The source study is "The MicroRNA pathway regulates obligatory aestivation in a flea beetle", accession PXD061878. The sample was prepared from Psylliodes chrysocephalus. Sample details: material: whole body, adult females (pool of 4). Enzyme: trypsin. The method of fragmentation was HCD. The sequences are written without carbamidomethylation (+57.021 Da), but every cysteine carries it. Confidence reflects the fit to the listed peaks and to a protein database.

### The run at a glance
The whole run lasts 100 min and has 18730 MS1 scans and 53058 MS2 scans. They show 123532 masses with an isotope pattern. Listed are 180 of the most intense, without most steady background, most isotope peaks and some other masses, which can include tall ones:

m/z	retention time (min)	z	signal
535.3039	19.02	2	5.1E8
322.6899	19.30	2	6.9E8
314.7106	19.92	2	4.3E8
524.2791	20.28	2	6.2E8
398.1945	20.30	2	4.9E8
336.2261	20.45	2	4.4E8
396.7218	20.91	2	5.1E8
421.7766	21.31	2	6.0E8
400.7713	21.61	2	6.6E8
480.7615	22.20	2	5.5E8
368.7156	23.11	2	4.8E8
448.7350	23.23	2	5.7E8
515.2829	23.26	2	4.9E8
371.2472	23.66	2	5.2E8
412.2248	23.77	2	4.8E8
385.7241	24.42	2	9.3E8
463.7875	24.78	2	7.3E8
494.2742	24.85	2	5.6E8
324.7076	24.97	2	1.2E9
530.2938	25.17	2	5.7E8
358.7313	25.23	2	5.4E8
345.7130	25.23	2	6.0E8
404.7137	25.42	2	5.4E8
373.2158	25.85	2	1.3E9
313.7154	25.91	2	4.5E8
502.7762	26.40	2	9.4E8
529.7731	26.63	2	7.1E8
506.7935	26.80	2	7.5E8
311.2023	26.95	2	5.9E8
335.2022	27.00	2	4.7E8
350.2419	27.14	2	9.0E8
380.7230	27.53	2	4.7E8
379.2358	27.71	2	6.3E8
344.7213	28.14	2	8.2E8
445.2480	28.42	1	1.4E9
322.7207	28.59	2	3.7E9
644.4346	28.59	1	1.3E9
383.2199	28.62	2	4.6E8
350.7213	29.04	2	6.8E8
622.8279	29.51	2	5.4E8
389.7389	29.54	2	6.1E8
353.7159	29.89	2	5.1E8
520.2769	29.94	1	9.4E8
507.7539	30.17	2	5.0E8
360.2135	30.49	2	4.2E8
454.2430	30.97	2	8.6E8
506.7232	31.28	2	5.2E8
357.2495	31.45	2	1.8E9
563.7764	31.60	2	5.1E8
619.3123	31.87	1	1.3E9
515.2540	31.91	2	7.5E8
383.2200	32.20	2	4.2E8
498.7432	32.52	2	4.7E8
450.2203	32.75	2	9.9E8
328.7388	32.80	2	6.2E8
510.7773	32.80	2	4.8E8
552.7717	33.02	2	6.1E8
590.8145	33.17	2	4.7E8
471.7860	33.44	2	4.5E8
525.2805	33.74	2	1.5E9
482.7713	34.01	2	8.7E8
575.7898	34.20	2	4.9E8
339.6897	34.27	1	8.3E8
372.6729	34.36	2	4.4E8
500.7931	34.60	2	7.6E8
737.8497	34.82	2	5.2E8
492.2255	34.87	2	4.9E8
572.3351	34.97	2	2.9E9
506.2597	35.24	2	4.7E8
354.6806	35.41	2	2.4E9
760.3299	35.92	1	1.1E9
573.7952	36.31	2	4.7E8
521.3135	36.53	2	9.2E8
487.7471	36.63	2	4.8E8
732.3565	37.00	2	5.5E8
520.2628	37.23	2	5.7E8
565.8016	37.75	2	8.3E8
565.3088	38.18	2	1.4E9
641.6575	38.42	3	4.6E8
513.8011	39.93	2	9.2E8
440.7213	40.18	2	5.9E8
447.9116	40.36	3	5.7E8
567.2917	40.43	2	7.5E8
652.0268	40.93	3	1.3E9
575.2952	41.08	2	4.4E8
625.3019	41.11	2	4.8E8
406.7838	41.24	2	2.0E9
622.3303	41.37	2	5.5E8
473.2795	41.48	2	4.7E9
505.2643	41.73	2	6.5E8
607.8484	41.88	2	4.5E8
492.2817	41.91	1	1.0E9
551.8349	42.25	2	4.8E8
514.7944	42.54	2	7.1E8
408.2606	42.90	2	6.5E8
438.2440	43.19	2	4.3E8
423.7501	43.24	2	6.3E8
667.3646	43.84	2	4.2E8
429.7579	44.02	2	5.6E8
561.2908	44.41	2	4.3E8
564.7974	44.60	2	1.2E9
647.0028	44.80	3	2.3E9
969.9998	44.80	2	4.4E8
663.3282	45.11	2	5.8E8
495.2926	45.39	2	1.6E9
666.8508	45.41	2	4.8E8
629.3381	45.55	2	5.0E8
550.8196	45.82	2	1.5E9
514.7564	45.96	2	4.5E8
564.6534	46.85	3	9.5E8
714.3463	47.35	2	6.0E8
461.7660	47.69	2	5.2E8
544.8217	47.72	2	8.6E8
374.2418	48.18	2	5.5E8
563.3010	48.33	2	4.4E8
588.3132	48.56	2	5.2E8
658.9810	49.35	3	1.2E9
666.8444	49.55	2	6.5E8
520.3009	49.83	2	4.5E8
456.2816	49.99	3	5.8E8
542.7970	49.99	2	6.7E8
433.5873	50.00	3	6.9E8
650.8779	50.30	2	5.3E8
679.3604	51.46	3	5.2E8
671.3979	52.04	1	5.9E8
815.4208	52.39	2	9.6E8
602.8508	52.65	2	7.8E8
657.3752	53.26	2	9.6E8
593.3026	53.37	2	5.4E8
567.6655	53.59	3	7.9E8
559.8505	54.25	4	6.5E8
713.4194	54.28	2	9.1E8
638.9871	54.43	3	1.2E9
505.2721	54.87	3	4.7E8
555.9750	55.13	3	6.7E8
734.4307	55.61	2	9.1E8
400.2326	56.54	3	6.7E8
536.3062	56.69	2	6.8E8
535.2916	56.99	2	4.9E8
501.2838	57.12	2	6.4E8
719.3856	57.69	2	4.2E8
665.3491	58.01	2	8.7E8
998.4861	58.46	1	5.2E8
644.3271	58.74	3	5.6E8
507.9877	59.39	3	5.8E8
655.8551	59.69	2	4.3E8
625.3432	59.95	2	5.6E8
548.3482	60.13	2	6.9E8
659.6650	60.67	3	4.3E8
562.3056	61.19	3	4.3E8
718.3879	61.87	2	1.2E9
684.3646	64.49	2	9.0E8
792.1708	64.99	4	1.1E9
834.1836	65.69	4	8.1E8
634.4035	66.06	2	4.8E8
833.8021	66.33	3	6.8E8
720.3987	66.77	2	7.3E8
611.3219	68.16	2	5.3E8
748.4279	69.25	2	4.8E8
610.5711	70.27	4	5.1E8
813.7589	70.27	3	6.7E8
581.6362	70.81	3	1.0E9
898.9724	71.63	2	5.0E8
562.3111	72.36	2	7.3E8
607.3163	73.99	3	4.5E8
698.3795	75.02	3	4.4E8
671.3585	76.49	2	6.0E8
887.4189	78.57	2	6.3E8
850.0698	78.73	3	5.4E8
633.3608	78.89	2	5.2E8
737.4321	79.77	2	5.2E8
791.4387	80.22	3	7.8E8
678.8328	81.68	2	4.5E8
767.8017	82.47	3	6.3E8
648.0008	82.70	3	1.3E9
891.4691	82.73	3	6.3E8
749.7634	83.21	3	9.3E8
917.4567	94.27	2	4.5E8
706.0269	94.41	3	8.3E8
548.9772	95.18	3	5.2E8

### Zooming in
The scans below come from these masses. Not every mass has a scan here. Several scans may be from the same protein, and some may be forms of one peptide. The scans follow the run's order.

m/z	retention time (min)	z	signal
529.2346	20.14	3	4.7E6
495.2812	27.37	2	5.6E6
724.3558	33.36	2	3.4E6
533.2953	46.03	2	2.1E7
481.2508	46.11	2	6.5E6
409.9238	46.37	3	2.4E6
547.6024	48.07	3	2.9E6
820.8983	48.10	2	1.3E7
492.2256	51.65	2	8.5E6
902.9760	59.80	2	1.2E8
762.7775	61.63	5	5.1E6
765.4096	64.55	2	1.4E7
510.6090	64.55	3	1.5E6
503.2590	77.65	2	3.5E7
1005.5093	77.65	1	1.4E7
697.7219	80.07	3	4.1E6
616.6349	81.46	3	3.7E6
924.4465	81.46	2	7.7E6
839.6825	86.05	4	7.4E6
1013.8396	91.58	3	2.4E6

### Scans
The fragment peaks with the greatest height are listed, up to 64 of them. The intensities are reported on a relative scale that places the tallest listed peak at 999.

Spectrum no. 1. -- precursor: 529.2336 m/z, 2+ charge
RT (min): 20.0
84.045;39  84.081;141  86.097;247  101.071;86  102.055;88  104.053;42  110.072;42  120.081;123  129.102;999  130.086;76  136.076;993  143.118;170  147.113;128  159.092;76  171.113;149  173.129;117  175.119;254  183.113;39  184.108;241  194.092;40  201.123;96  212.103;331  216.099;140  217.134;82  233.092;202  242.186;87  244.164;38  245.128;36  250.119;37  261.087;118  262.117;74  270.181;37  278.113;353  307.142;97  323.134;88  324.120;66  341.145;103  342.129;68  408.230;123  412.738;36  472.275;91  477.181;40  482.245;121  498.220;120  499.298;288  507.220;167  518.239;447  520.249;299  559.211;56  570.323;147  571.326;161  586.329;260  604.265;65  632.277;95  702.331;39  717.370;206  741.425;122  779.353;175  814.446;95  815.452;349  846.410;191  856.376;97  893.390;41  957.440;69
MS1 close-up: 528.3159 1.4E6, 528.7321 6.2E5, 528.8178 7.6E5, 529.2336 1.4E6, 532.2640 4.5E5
Rank 1: YNFNPNCK at M+1
Conf.: secure
Source protein: Xylulose kinase (PSYICH_LOCUS7459, A0A9P0CWN6)
Peak annotations:
* 84.081 = imm K-NH3
* 120.081 = imm F
* 129.102 = y1-H2O
* 130.086 = y1-NH3
* 136.076 = imm Y
* 147.113 = y1
* 250.119 = a2
* 261.087 = b2-NH3
* 278.113 = b2
* 307.142 = y2
* 518.239 = y4
* 632.277 = y5
* 779.353 = y6
* 893.390 = y7

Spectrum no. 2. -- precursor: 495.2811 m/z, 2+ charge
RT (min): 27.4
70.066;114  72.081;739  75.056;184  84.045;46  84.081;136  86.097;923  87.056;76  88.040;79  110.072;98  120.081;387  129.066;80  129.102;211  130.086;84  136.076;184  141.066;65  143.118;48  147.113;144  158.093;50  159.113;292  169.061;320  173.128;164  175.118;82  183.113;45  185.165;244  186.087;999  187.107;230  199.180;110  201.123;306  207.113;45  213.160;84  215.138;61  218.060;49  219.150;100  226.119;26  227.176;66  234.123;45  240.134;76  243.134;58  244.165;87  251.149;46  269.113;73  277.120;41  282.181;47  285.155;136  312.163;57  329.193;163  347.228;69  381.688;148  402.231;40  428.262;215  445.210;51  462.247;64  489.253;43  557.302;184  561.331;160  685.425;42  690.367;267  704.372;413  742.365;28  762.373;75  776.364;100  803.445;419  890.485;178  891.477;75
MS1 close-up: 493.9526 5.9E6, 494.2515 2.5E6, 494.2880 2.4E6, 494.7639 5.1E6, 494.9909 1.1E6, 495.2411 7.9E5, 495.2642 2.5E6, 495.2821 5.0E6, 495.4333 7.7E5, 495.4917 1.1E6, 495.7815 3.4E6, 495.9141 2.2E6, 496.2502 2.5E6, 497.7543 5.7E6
Rank 1: VSIEVDTVK
Conf.: secure
Source protein: Titin (PSYICH_LOCUS13790, A0A9P0D7V0)
Peak annotations:
* 72.081 = imm V
* 84.045 = imm E-H2O
* 84.081 = imm K-NH3
* 86.097 = imm L/I
* 88.040 = imm D
* 129.102 = y1-H2O
* 130.086 = y1-NH3
* 147.113 = y1
* 159.113 = a2
* 187.107 = b2
* 282.181 = b3-H2O
* 347.228 = y3
* 402.231 = y7++
* 462.247 = y4
* 561.331 = y5
* 690.367 = y6
* 803.445 = y7
* 890.485 = y8
Likely interfering peptide: GQVFEVGPR, charge 2, m/z 494.76; its peaks: y1 175.118, b2 186.087, b3 285.155, y3 329.193, y4 428.262, y5 557.302, y6 704.372

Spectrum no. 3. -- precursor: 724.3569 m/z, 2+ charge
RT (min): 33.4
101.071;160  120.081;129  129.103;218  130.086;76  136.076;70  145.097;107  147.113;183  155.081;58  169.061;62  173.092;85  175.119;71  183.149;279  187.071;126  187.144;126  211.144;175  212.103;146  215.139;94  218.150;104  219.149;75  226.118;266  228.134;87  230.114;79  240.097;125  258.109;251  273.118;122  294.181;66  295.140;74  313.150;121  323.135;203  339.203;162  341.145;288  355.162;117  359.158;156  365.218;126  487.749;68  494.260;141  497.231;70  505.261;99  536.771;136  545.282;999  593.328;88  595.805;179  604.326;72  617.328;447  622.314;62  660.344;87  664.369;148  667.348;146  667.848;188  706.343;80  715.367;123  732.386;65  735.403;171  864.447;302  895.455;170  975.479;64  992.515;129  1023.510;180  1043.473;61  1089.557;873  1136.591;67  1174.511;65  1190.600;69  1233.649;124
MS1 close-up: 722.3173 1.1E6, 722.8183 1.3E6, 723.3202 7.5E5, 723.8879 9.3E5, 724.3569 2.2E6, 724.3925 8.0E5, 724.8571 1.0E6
Rank 1: EGATPQEAAVEFAK
Conf.: favoured
Peak annotations:
* 101.071 = imm Q
* 120.081 = imm F
* 129.103 = y1-H2O
* 130.086 = y1-NH3
* 145.097 = AT-CO internal
* 147.113 = y1
* 155.081 = AT-H2O internal
* 169.061 = b2-H2O
* 173.092 = AT internal
* 187.071 = b2
* 218.150 = y2
* 226.118 = PQ internal
* 230.114 = a3
* 240.097 = b3-H2O
* 258.109 = b3
* 341.145 = b4-H2O
* 355.162 = PQE internal
* 359.158 = b4
* 365.218 = y3
* 487.749 = y9-H2O++
* 494.260 = y4
* 536.771 = y10-NH3++
* 545.282 = y10++
* 593.328 = y5
* 595.805 = y11++
* 622.314 = y12-H2O++
* 664.369 = y6
* 735.403 = y7
* 864.447 = y8
* 975.479 = y9-NH3
* 1089.557 = y10
* 1190.600 = y11

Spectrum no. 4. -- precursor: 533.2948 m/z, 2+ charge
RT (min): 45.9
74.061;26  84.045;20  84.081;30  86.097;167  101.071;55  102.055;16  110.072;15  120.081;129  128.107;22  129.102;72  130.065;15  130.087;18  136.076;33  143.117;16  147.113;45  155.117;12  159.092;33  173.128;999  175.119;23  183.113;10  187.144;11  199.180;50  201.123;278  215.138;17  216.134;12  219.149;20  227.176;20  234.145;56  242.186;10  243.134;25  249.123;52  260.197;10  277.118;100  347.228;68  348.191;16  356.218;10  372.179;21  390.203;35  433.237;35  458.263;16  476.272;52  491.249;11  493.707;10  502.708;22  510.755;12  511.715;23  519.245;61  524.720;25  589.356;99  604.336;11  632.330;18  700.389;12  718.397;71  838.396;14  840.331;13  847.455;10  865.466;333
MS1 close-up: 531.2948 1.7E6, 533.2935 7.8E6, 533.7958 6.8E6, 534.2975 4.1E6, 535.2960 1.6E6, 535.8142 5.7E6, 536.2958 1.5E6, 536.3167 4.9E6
Rank 1: TVFEIELSK
Conf.: secure
Source protein: Titin (PSYICH_LOCUS13790, A0A9P0D7V0)
Peak annotations:
* 74.061 = a1
* 84.045 = imm E-H2O
* 84.081 = imm K-NH3
* 86.097 = imm L/I
* 102.055 = imm E
* 120.081 = imm F
* 129.102 = y1-H2O
* 130.087 = y1-NH3
* 147.113 = y1
* 173.128 = a2
* 183.113 = b2-H2O
* 201.123 = b2
* 215.138 = EI-CO internal
* 216.134 = y2-H2O
* 234.145 = y2
* 243.134 = EI internal
* 249.123 = FE-CO internal
* 277.118 = FE internal
* 347.228 = y3
* 348.191 = b3
* 356.218 = IEL internal
* 372.179 = EIE internal
* 390.203 = FEI internal
* 433.237 = y7++
* 458.263 = y4-H2O
* 476.272 = y4
* 519.245 = FEIE internal
* 589.356 = y5
* 700.389 = y6-H2O
* 718.397 = y6
* 847.455 = y7-H2O
* 865.466 = y7

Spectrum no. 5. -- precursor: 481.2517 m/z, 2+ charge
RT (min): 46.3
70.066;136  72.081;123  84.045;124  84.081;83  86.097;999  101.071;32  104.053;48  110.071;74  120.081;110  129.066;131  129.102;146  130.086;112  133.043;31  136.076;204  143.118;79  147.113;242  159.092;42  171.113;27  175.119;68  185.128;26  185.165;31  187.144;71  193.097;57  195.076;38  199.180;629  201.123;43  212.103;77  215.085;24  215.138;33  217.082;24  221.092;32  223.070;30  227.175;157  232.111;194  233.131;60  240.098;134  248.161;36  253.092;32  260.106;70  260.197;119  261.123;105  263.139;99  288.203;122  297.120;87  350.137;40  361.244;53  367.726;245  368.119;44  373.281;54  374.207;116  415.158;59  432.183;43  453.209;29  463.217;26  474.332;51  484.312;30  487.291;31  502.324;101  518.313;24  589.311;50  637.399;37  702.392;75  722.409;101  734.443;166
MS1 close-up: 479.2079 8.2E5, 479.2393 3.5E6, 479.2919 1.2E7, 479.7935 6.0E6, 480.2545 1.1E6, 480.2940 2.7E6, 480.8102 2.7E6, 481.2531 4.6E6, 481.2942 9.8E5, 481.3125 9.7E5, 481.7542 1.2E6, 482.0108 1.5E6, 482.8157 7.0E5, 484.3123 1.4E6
Rank 1: (pyro)-QQGYELLK
Conf.: secure
Source protein: Proteasome subunit beta (PSYICH_LOCUS4045, A0A9P0CL60)
Peak annotations:
* 84.045 = a1
* 84.081 = imm K-NH3
* 86.097 = imm L/I
* 101.071 = imm Q
* 129.102 = y1-H2O
* 130.086 = y1-NH3
* 136.076 = imm Y
* 147.113 = y1
* 212.103 = a2
* 223.070 = b2-NH3
* 240.098 = b2
* 260.197 = y2
* 297.120 = b3
* 350.137 = GYE internal
* 373.281 = y3
* 463.217 = GYEL internal
* 484.312 = y4-H2O
* 502.324 = y4
* 722.409 = y6

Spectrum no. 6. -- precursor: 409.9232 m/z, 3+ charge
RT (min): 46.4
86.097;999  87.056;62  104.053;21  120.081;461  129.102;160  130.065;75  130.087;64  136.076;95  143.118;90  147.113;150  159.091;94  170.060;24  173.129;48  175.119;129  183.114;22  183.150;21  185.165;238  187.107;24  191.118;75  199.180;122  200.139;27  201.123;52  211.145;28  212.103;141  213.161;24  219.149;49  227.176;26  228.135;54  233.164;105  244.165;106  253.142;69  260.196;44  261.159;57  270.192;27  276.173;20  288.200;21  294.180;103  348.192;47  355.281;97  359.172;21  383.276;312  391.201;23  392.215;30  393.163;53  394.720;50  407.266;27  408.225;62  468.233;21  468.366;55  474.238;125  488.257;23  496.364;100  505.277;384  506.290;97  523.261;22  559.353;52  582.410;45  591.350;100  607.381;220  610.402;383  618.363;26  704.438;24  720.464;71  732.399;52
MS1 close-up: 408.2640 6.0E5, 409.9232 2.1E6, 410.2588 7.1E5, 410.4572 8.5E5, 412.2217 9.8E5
Rank 1: RLIINLPNFK
Conf.: secure
Source protein: Proteasome subunit beta (PSYICH_LOCUS4045, A0A9P0CL60)
Peak annotations:
* 86.097 = imm L/I
* 87.056 = imm N
* 120.081 = imm F
* 129.102 = y1-H2O
* 130.087 = y1-NH3
* 147.113 = y1
* 183.150 = LP-CO internal
* 199.180 = LI-CO internal
* 200.139 = IN-CO internal
* 211.145 = LP internal
* 212.103 = PN internal
* 227.176 = LI internal
* 228.135 = IN internal
* 253.142 = y4++
* 270.192 = b2
* 294.180 = y2
* 355.281 = a3
* 359.172 = PNF internal
* 383.276 = b3
* 391.201 = y3-NH3
* 408.225 = y3
* 468.366 = a4
* 496.364 = b4
* 505.277 = y4
* 582.410 = a5
* 610.402 = b5
* 618.363 = y5
* 732.399 = y6

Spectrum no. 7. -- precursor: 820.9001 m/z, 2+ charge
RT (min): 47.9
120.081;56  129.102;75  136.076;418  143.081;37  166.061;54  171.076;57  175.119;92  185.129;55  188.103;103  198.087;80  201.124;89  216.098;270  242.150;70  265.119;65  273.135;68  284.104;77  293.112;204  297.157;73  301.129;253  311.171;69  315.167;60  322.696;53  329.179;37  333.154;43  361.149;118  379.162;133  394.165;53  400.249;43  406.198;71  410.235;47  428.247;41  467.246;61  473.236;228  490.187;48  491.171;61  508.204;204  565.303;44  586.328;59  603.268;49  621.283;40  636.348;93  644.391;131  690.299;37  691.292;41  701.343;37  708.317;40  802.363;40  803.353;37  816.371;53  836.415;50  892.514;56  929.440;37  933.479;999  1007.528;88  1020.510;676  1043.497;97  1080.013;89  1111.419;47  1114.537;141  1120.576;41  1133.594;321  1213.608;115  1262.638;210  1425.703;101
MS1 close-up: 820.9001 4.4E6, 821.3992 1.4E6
Rank 1: NTYELSPAEAAAFTR
Conf.: secure
Source protein: Proteasome subunit beta (PSYICH_LOCUS4045, A0A9P0CL60)
Peak annotations:
* 120.081 = imm F
* 136.076 = imm Y
* 143.081 = AA internal
* 175.119 = y1
* 188.103 = a2
* 198.087 = b2-H2O
* 201.124 = LS internal
* 216.098 = b2
* 265.119 = TY internal
* 293.112 = YE internal
* 361.149 = b3-H2O
* 379.162 = b3
* 406.198 = YEL internal
* 467.246 = y9++
* 508.204 = b4
* 565.303 = y5
* 621.283 = b5
* 636.348 = y6
* 691.292 = b6-NH3
* 708.317 = b6
* 933.479 = y9
* 1020.510 = y10
* 1133.594 = y11
* 1262.638 = y12
* 1425.703 = y13

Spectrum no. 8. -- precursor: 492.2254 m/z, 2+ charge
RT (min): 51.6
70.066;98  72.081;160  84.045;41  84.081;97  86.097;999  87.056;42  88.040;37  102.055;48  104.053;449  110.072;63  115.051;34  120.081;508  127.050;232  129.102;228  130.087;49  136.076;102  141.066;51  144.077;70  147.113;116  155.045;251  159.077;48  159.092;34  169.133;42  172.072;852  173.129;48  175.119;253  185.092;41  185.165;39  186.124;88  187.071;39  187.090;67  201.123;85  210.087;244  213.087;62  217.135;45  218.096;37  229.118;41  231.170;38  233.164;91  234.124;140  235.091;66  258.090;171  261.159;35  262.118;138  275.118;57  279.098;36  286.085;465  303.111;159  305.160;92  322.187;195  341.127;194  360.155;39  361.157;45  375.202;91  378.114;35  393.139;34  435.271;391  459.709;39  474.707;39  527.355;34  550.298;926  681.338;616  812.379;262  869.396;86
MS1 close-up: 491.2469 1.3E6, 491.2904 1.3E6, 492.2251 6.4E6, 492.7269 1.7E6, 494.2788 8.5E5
Rank 1: GNMMDLFR
Conf.: secure
Source protein: Major facilitator superfamily (MFS) profile domain-containing protein (PSYICH_LOCUS14411, A0A9P0DD51)
Peak annotations:
* 86.097 = imm L/I
* 87.056 = imm N
* 88.040 = imm D
* 104.053 = imm M
* 120.081 = imm F
* 144.077 = a2
* 155.045 = b2-NH3
* 172.072 = b2
* 175.119 = y1
* 201.123 = DL-CO internal
* 229.118 = DL internal
* 233.164 = LF-CO internal
* 261.159 = LF internal
* 275.118 = a3
* 286.085 = b3-NH3
* 303.111 = b3
* 305.160 = y2-NH3
* 322.187 = y2
* 378.114 = MMD internal
* 435.271 = y3
* 550.298 = y4
* 681.338 = y5
* 812.379 = y6

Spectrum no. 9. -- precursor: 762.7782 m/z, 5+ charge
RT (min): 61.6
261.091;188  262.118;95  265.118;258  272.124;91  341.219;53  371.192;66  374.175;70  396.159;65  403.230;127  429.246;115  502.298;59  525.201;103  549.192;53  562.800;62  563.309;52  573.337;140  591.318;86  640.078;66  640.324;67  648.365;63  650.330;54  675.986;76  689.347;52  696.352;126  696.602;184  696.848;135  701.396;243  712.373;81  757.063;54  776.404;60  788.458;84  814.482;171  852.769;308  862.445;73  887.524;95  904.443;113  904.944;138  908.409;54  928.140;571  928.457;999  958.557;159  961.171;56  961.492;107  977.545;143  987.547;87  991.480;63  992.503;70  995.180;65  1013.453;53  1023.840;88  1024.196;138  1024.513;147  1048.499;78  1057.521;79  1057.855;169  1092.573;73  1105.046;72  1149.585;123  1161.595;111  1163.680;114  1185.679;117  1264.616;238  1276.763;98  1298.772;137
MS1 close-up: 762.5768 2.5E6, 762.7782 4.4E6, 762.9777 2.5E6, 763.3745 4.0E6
Rank 1: TYMEITSTVPEPHLICKPFADAEEIYRPMVNR at M+2
Conf.: probable
Source protein: Xylulose kinase (PSYICH_LOCUS7459, A0A9P0CWN6)
Peak annotations:
* 265.118 = b2
* 374.175 = MEI internal
* 396.159 = b3
* 525.201 = b4
* 689.347 = y11++
* 852.769 = y21+++
* 904.443 = y15++
* 904.944 = y15++ isotope
* 928.140 = y23+++
* 961.171 = y24+++
* 1023.840 = y26+++
* 1048.499 = y17++
* 1057.521 = y27+++
* 1057.855 = y27+++ isotope
* 1105.046 = y18++
* 1149.585 = b20-H2O++
* 1161.595 = y19++

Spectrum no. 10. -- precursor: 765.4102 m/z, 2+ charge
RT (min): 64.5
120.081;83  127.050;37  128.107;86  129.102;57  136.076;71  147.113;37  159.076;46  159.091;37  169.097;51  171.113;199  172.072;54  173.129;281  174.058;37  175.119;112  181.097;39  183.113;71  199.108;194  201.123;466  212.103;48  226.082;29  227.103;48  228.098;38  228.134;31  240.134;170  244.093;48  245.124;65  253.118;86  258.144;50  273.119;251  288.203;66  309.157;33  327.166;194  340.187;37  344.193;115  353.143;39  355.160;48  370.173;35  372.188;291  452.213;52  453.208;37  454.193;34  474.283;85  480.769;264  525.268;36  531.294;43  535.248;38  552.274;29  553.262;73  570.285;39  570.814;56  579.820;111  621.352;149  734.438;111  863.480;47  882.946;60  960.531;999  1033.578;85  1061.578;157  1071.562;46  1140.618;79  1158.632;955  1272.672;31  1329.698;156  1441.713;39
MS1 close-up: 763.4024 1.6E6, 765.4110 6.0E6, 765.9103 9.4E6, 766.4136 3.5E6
Rank 1: VTGNPTPEIFWLR
Conf.: secure
Source protein: Titin (PSYICH_LOCUS13790, A0A9P0D7V0)
Peak annotations:
* 120.081 = imm F
* 159.076 = TG internal
* 159.091 = imm W
* 171.113 = PT-CO internal
* 172.072 = GN internal
* 173.129 = a2
* 175.119 = y1
* 181.097 = PT-H2O internal
* 183.113 = b2-H2O
* 199.108 = PT internal
* 201.123 = b2
* 212.103 = NP internal
* 227.103 = PE internal
* 240.134 = b3-H2O
* 258.144 = b3
* 273.119 = TGN internal
* 288.203 = y2
* 340.187 = PEI internal
* 344.193 = a4
* 355.160 = b4-NH3
* 370.173 = TGNP internal
* 372.188 = b4
* 452.213 = b5-NH3
* 474.283 = y3
* 480.769 = y7++
* 531.294 = y8++
* 552.274 = b6-H2O
* 553.262 = b6-NH3
* 570.285 = b6
* 570.814 = y9-H2O++
* 579.820 = y9++
* 621.352 = y4
* 734.438 = y5
* 863.480 = y6
* 960.531 = y7
* 1061.578 = y8
* 1140.618 = y9-H2O
* 1158.632 = y9
* 1272.672 = y10
* 1329.698 = y11

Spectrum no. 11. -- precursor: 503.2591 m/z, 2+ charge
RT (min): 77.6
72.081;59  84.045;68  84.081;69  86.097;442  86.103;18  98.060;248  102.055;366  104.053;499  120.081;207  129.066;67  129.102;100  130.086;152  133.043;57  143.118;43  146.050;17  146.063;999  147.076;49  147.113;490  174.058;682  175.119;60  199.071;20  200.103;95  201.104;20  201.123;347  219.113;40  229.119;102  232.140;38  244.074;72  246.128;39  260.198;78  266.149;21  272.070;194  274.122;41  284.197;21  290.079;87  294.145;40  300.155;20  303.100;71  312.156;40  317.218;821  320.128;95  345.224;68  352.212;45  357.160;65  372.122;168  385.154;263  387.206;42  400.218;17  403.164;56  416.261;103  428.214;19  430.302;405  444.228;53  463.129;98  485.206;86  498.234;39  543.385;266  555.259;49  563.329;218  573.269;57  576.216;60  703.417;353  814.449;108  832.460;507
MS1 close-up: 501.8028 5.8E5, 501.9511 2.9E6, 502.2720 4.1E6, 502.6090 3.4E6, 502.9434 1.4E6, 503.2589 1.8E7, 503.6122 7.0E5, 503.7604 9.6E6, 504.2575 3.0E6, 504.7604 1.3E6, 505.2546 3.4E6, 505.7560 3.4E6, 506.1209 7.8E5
Rank 1: (ac)-MECLLGIK
Conf.: secure
Source protein: Proteasome subunit beta (PSYICH_LOCUS4045, A0A9P0CL60)
Peak annotations:
* 84.045 = imm E-H2O
* 84.081 = imm K-NH3
* 86.097 = imm L/I
* 102.055 = imm E
* 104.053 = imm M
* 129.102 = y1-H2O
* 130.086 = y1-NH3
* 133.043 = imm C(cam)
* 146.063 = a1
* 147.113 = y1
* 174.058 = b1
* 246.128 = CL-CO internal
* 260.198 = y2
* 272.070 = EC-H2O internal
* 274.122 = CL internal
* 284.197 = LLG internal
* 290.079 = EC internal
* 303.100 = b2
* 317.218 = y3
* 352.212 = y6++
* 385.154 = ECL-H2O internal
* 387.206 = CLL internal
* 403.164 = ECL internal
* 430.302 = y4
* 444.228 = CLLG internal
* 463.129 = b3
* 543.385 = y5
* 576.216 = b4
* 703.417 = y6
* 814.449 = y7-H2O
* 832.460 = y7

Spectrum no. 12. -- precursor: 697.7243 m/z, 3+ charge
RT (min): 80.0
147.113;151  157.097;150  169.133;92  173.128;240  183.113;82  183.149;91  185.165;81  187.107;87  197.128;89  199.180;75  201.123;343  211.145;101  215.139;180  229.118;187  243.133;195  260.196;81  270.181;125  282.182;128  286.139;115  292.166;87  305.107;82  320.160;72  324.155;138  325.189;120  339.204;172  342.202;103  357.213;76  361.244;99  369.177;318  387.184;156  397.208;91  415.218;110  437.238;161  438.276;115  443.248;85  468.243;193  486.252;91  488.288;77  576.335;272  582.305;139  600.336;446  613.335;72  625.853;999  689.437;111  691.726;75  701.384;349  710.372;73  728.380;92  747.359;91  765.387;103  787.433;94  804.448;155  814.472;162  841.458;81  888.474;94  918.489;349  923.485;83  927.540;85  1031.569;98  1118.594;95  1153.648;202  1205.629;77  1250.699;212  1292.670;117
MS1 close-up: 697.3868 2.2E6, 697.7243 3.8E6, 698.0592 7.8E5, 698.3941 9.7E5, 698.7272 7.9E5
Rank 1: ADVTVIELPPEIITPLQDK
Conf.: secure
Source protein: Titin (PSYICH_LOCUS13790, A0A9P0D7V0)
Peak annotations:
* 147.113 = y1
* 286.139 = b3
* 324.155 = PPE internal
* 339.204 = PLQ internal
* 342.202 = VIE internal
* 369.177 = b4-H2O
* 387.184 = b4
* 415.218 = DVTV internal
* 437.238 = ELPP internal
* 443.248 = TVIE internal
* 468.243 = b5-H2O
* 486.252 = b5
* 600.336 = y5
* 625.853 = y11++
* 691.726 = prec-H2O+++
* 701.384 = y6
* 710.372 = b7-H2O
* 728.380 = b7
* 814.472 = y7
* 841.458 = b8
* 927.540 = y8
* 1153.648 = y10
* 1250.699 = y11

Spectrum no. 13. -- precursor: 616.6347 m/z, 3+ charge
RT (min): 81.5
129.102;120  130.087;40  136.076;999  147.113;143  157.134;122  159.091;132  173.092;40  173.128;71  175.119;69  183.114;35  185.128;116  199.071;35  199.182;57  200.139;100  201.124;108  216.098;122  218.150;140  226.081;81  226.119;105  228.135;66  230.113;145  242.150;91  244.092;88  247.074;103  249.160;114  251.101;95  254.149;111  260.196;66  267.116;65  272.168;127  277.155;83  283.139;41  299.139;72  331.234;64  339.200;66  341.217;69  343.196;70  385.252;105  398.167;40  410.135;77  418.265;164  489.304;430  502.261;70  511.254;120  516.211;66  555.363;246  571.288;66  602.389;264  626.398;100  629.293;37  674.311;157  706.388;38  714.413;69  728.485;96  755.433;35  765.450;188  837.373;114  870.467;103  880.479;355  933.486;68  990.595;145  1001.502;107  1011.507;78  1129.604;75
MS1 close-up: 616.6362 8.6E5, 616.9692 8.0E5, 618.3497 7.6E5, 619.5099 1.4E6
Rank 1: DGPQLYYMDYLASIAK
Conf.: secure
Source protein: Proteasome subunit beta (PSYICH_LOCUS4045, A0A9P0CL60)
Peak annotations:
* 129.102 = y1-H2O
* 130.087 = y1-NH3
* 136.076 = imm Y
* 147.113 = y1
* 157.134 = LA-CO internal
* 185.128 = LA internal
* 200.139 = y2-H2O
* 201.124 = y2-NH3
* 218.150 = y2
* 226.119 = PQ internal
* 242.150 = QL internal
* 247.074 = MD internal
* 249.160 = LY-CO internal
* 277.155 = LY internal
* 283.139 = GPQ internal
* 331.234 = y3
* 339.200 = PQL internal
* 343.196 = ASIA internal
* 398.167 = b4
* 410.135 = YMD internal
* 418.265 = y4
* 489.304 = y5
* 511.254 = b5
* 602.389 = y6
* 674.311 = b6
* 765.450 = y7
* 837.373 = b7
* 880.479 = y8
* 1011.507 = y9

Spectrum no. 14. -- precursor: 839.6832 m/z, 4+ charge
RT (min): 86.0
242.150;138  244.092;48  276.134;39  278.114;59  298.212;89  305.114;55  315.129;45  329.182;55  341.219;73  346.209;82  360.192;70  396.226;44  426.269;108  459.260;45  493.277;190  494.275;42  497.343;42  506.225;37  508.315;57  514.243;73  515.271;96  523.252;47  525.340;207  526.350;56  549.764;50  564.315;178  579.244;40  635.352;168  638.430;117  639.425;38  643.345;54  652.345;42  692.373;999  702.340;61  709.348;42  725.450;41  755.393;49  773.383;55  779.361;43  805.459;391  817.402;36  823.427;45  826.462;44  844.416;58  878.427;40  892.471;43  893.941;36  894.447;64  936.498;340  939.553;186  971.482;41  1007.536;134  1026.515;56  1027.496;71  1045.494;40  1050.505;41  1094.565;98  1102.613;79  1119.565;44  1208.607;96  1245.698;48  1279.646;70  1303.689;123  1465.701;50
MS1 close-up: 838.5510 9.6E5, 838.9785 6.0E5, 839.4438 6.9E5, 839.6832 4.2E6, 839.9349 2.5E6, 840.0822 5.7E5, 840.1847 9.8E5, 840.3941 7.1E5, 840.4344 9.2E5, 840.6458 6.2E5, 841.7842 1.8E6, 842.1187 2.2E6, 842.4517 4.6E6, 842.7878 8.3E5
Rank 1: AILQVLSDVYNSPVYVQDAANSAMLGAAFQAK at M+1
Conf.: secure
Source protein: Xylulose kinase (PSYICH_LOCUS7459, A0A9P0CWN6)
Peak annotations:
* 242.150 = LQ internal
* 244.092 = QD internal
* 276.134 = FQ internal
* 278.114 = YN internal
* 298.212 = b3
* 315.129 = QDA internal
* 329.182 = y3-NH3
* 341.219 = LQV internal
* 346.209 = y3
* 360.192 = PVY internal
* 426.269 = b4
* 459.260 = PVYV internal
* 493.277 = y4
* 497.343 = a5
* 506.225 = YVQD internal
* 508.315 = b5-NH3
* 525.340 = b5
* 564.315 = y5
* 635.352 = y6
* 638.430 = b6
* 692.373 = y7
* 725.450 = b7
* 805.459 = y8
* 936.498 = y9
* 939.553 = b9
* 1007.536 = y10
* 1026.515 = y20++
* 1094.565 = y11
* 1102.613 = b10
* 1208.607 = y12
* 1279.646 = y13
* 1303.689 = b12
* 1465.701 = y15

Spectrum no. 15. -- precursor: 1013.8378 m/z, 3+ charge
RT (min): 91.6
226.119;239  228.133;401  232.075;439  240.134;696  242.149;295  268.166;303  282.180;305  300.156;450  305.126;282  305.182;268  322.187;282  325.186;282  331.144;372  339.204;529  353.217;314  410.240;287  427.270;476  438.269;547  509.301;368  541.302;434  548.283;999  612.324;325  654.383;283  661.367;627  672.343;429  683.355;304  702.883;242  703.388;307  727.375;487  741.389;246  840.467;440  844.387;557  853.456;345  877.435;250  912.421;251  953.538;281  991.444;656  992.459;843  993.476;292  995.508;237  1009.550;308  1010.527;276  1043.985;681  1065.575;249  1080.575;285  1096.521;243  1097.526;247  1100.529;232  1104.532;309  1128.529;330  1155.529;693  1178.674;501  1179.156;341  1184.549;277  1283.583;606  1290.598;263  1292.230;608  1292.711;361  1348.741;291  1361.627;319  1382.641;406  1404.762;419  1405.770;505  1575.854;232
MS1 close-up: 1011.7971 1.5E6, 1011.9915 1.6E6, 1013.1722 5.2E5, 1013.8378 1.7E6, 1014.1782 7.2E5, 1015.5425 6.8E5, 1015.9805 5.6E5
Rank 1: ACVVDDNLQLITEAIVQYDTDLPEFR at M+2
Conf.: probable
Source protein: Xylulose kinase (PSYICH_LOCUS7459, A0A9P0CWN6)
Peak annotations:
* 226.119 = y3++
* 232.075 = b2
* 322.187 = y2
* 331.144 = b3
* 548.283 = y4
* 661.367 = y5
* 877.435 = y7
* 992.459 = y8
* 1128.529 = b10
* 1155.529 = y9
* 1283.583 = y10
* 1382.641 = y11

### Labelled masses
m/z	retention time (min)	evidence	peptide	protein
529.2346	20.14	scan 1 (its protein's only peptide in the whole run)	YNFNPNCK at M+1	Xylulose kinase (A0A9P0CWN6) (rests on one peptide)
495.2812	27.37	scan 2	VSIEVDTVK	Titin (A0A9P0D7V0)
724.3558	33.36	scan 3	EGATPQEAAVEFAK (uncertain)	-
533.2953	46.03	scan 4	TVFEIELSK	Titin (A0A9P0D7V0)
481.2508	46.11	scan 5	(pyro)-QQGYELLK	Proteasome subunit beta (A0A9P0CL60)
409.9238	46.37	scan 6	RLIINLPNFK	Proteasome subunit beta (A0A9P0CL60)
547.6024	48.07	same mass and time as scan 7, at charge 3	NTYELSPAEAAAFTR	Proteasome subunit beta (A0A9P0CL60)
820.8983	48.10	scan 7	NTYELSPAEAAAFTR	Proteasome subunit beta (A0A9P0CL60)
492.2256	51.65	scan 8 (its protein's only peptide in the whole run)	GNMMDLFR	Major facilitator superfamily (MFS) profile domain-containing protein (A0A9P0DD51) (rests on one peptide)
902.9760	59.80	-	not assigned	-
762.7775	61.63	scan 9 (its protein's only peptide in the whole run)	TYMEITSTVPEPHLICKPFADAEEIYRPMVNR at M+2	Xylulose kinase (A0A9P0CWN6) (rests on one peptide)
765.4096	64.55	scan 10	VTGNPTPEIFWLR	Titin (A0A9P0D7V0)
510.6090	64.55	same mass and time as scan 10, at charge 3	VTGNPTPEIFWLR	Titin (A0A9P0D7V0)
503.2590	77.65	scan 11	(ac)-MECLLGIK	Proteasome subunit beta (A0A9P0CL60)
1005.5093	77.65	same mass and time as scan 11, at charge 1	(ac)-MECLLGIK	Proteasome subunit beta (A0A9P0CL60)
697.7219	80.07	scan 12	ADVTVIELPPEIITPLQDK	Titin (A0A9P0D7V0)
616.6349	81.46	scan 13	DGPQLYYMDYLASIAK	Proteasome subunit beta (A0A9P0CL60)
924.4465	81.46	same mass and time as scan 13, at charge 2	DGPQLYYMDYLASIAK	Proteasome subunit beta (A0A9P0CL60)
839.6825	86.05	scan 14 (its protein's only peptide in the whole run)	AILQVLSDVYNSPVYVQDAANSAMLGAAFQAK at M+1	Xylulose kinase (A0A9P0CWN6) (rests on one peptide)
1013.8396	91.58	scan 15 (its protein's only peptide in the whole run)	ACVVDDNLQLITEAIVQYDTDLPEFR at M+2	Xylulose kinase (A0A9P0CWN6) (rests on one peptide)

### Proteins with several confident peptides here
- Scans 1, 9, 14 and 15: 4 peptides of Xylulose kinase (PSYICH_LOCUS7459, A0A9P0CWN6). These scans cover residues 26-51, 271-278, 452-483 and 492-523 of its 534 residues.
- Scans 2, 4, 10 and 12: 4 peptides of Titin (PSYICH_LOCUS13790, A0A9P0D7V0). These scans cover residues 3153-3165, 3218-3226, 3395-3413 and 3421-3429 of its 3948 residues.
- Scans 5, 6, 7, 11 and 13: 5 peptides of Proteasome subunit beta (PSYICH_LOCUS4045, A0A9P0CL60). These scans cover residues 1-8, 71-85, 111-126, 154-161 and 170-179 of its 200 residues.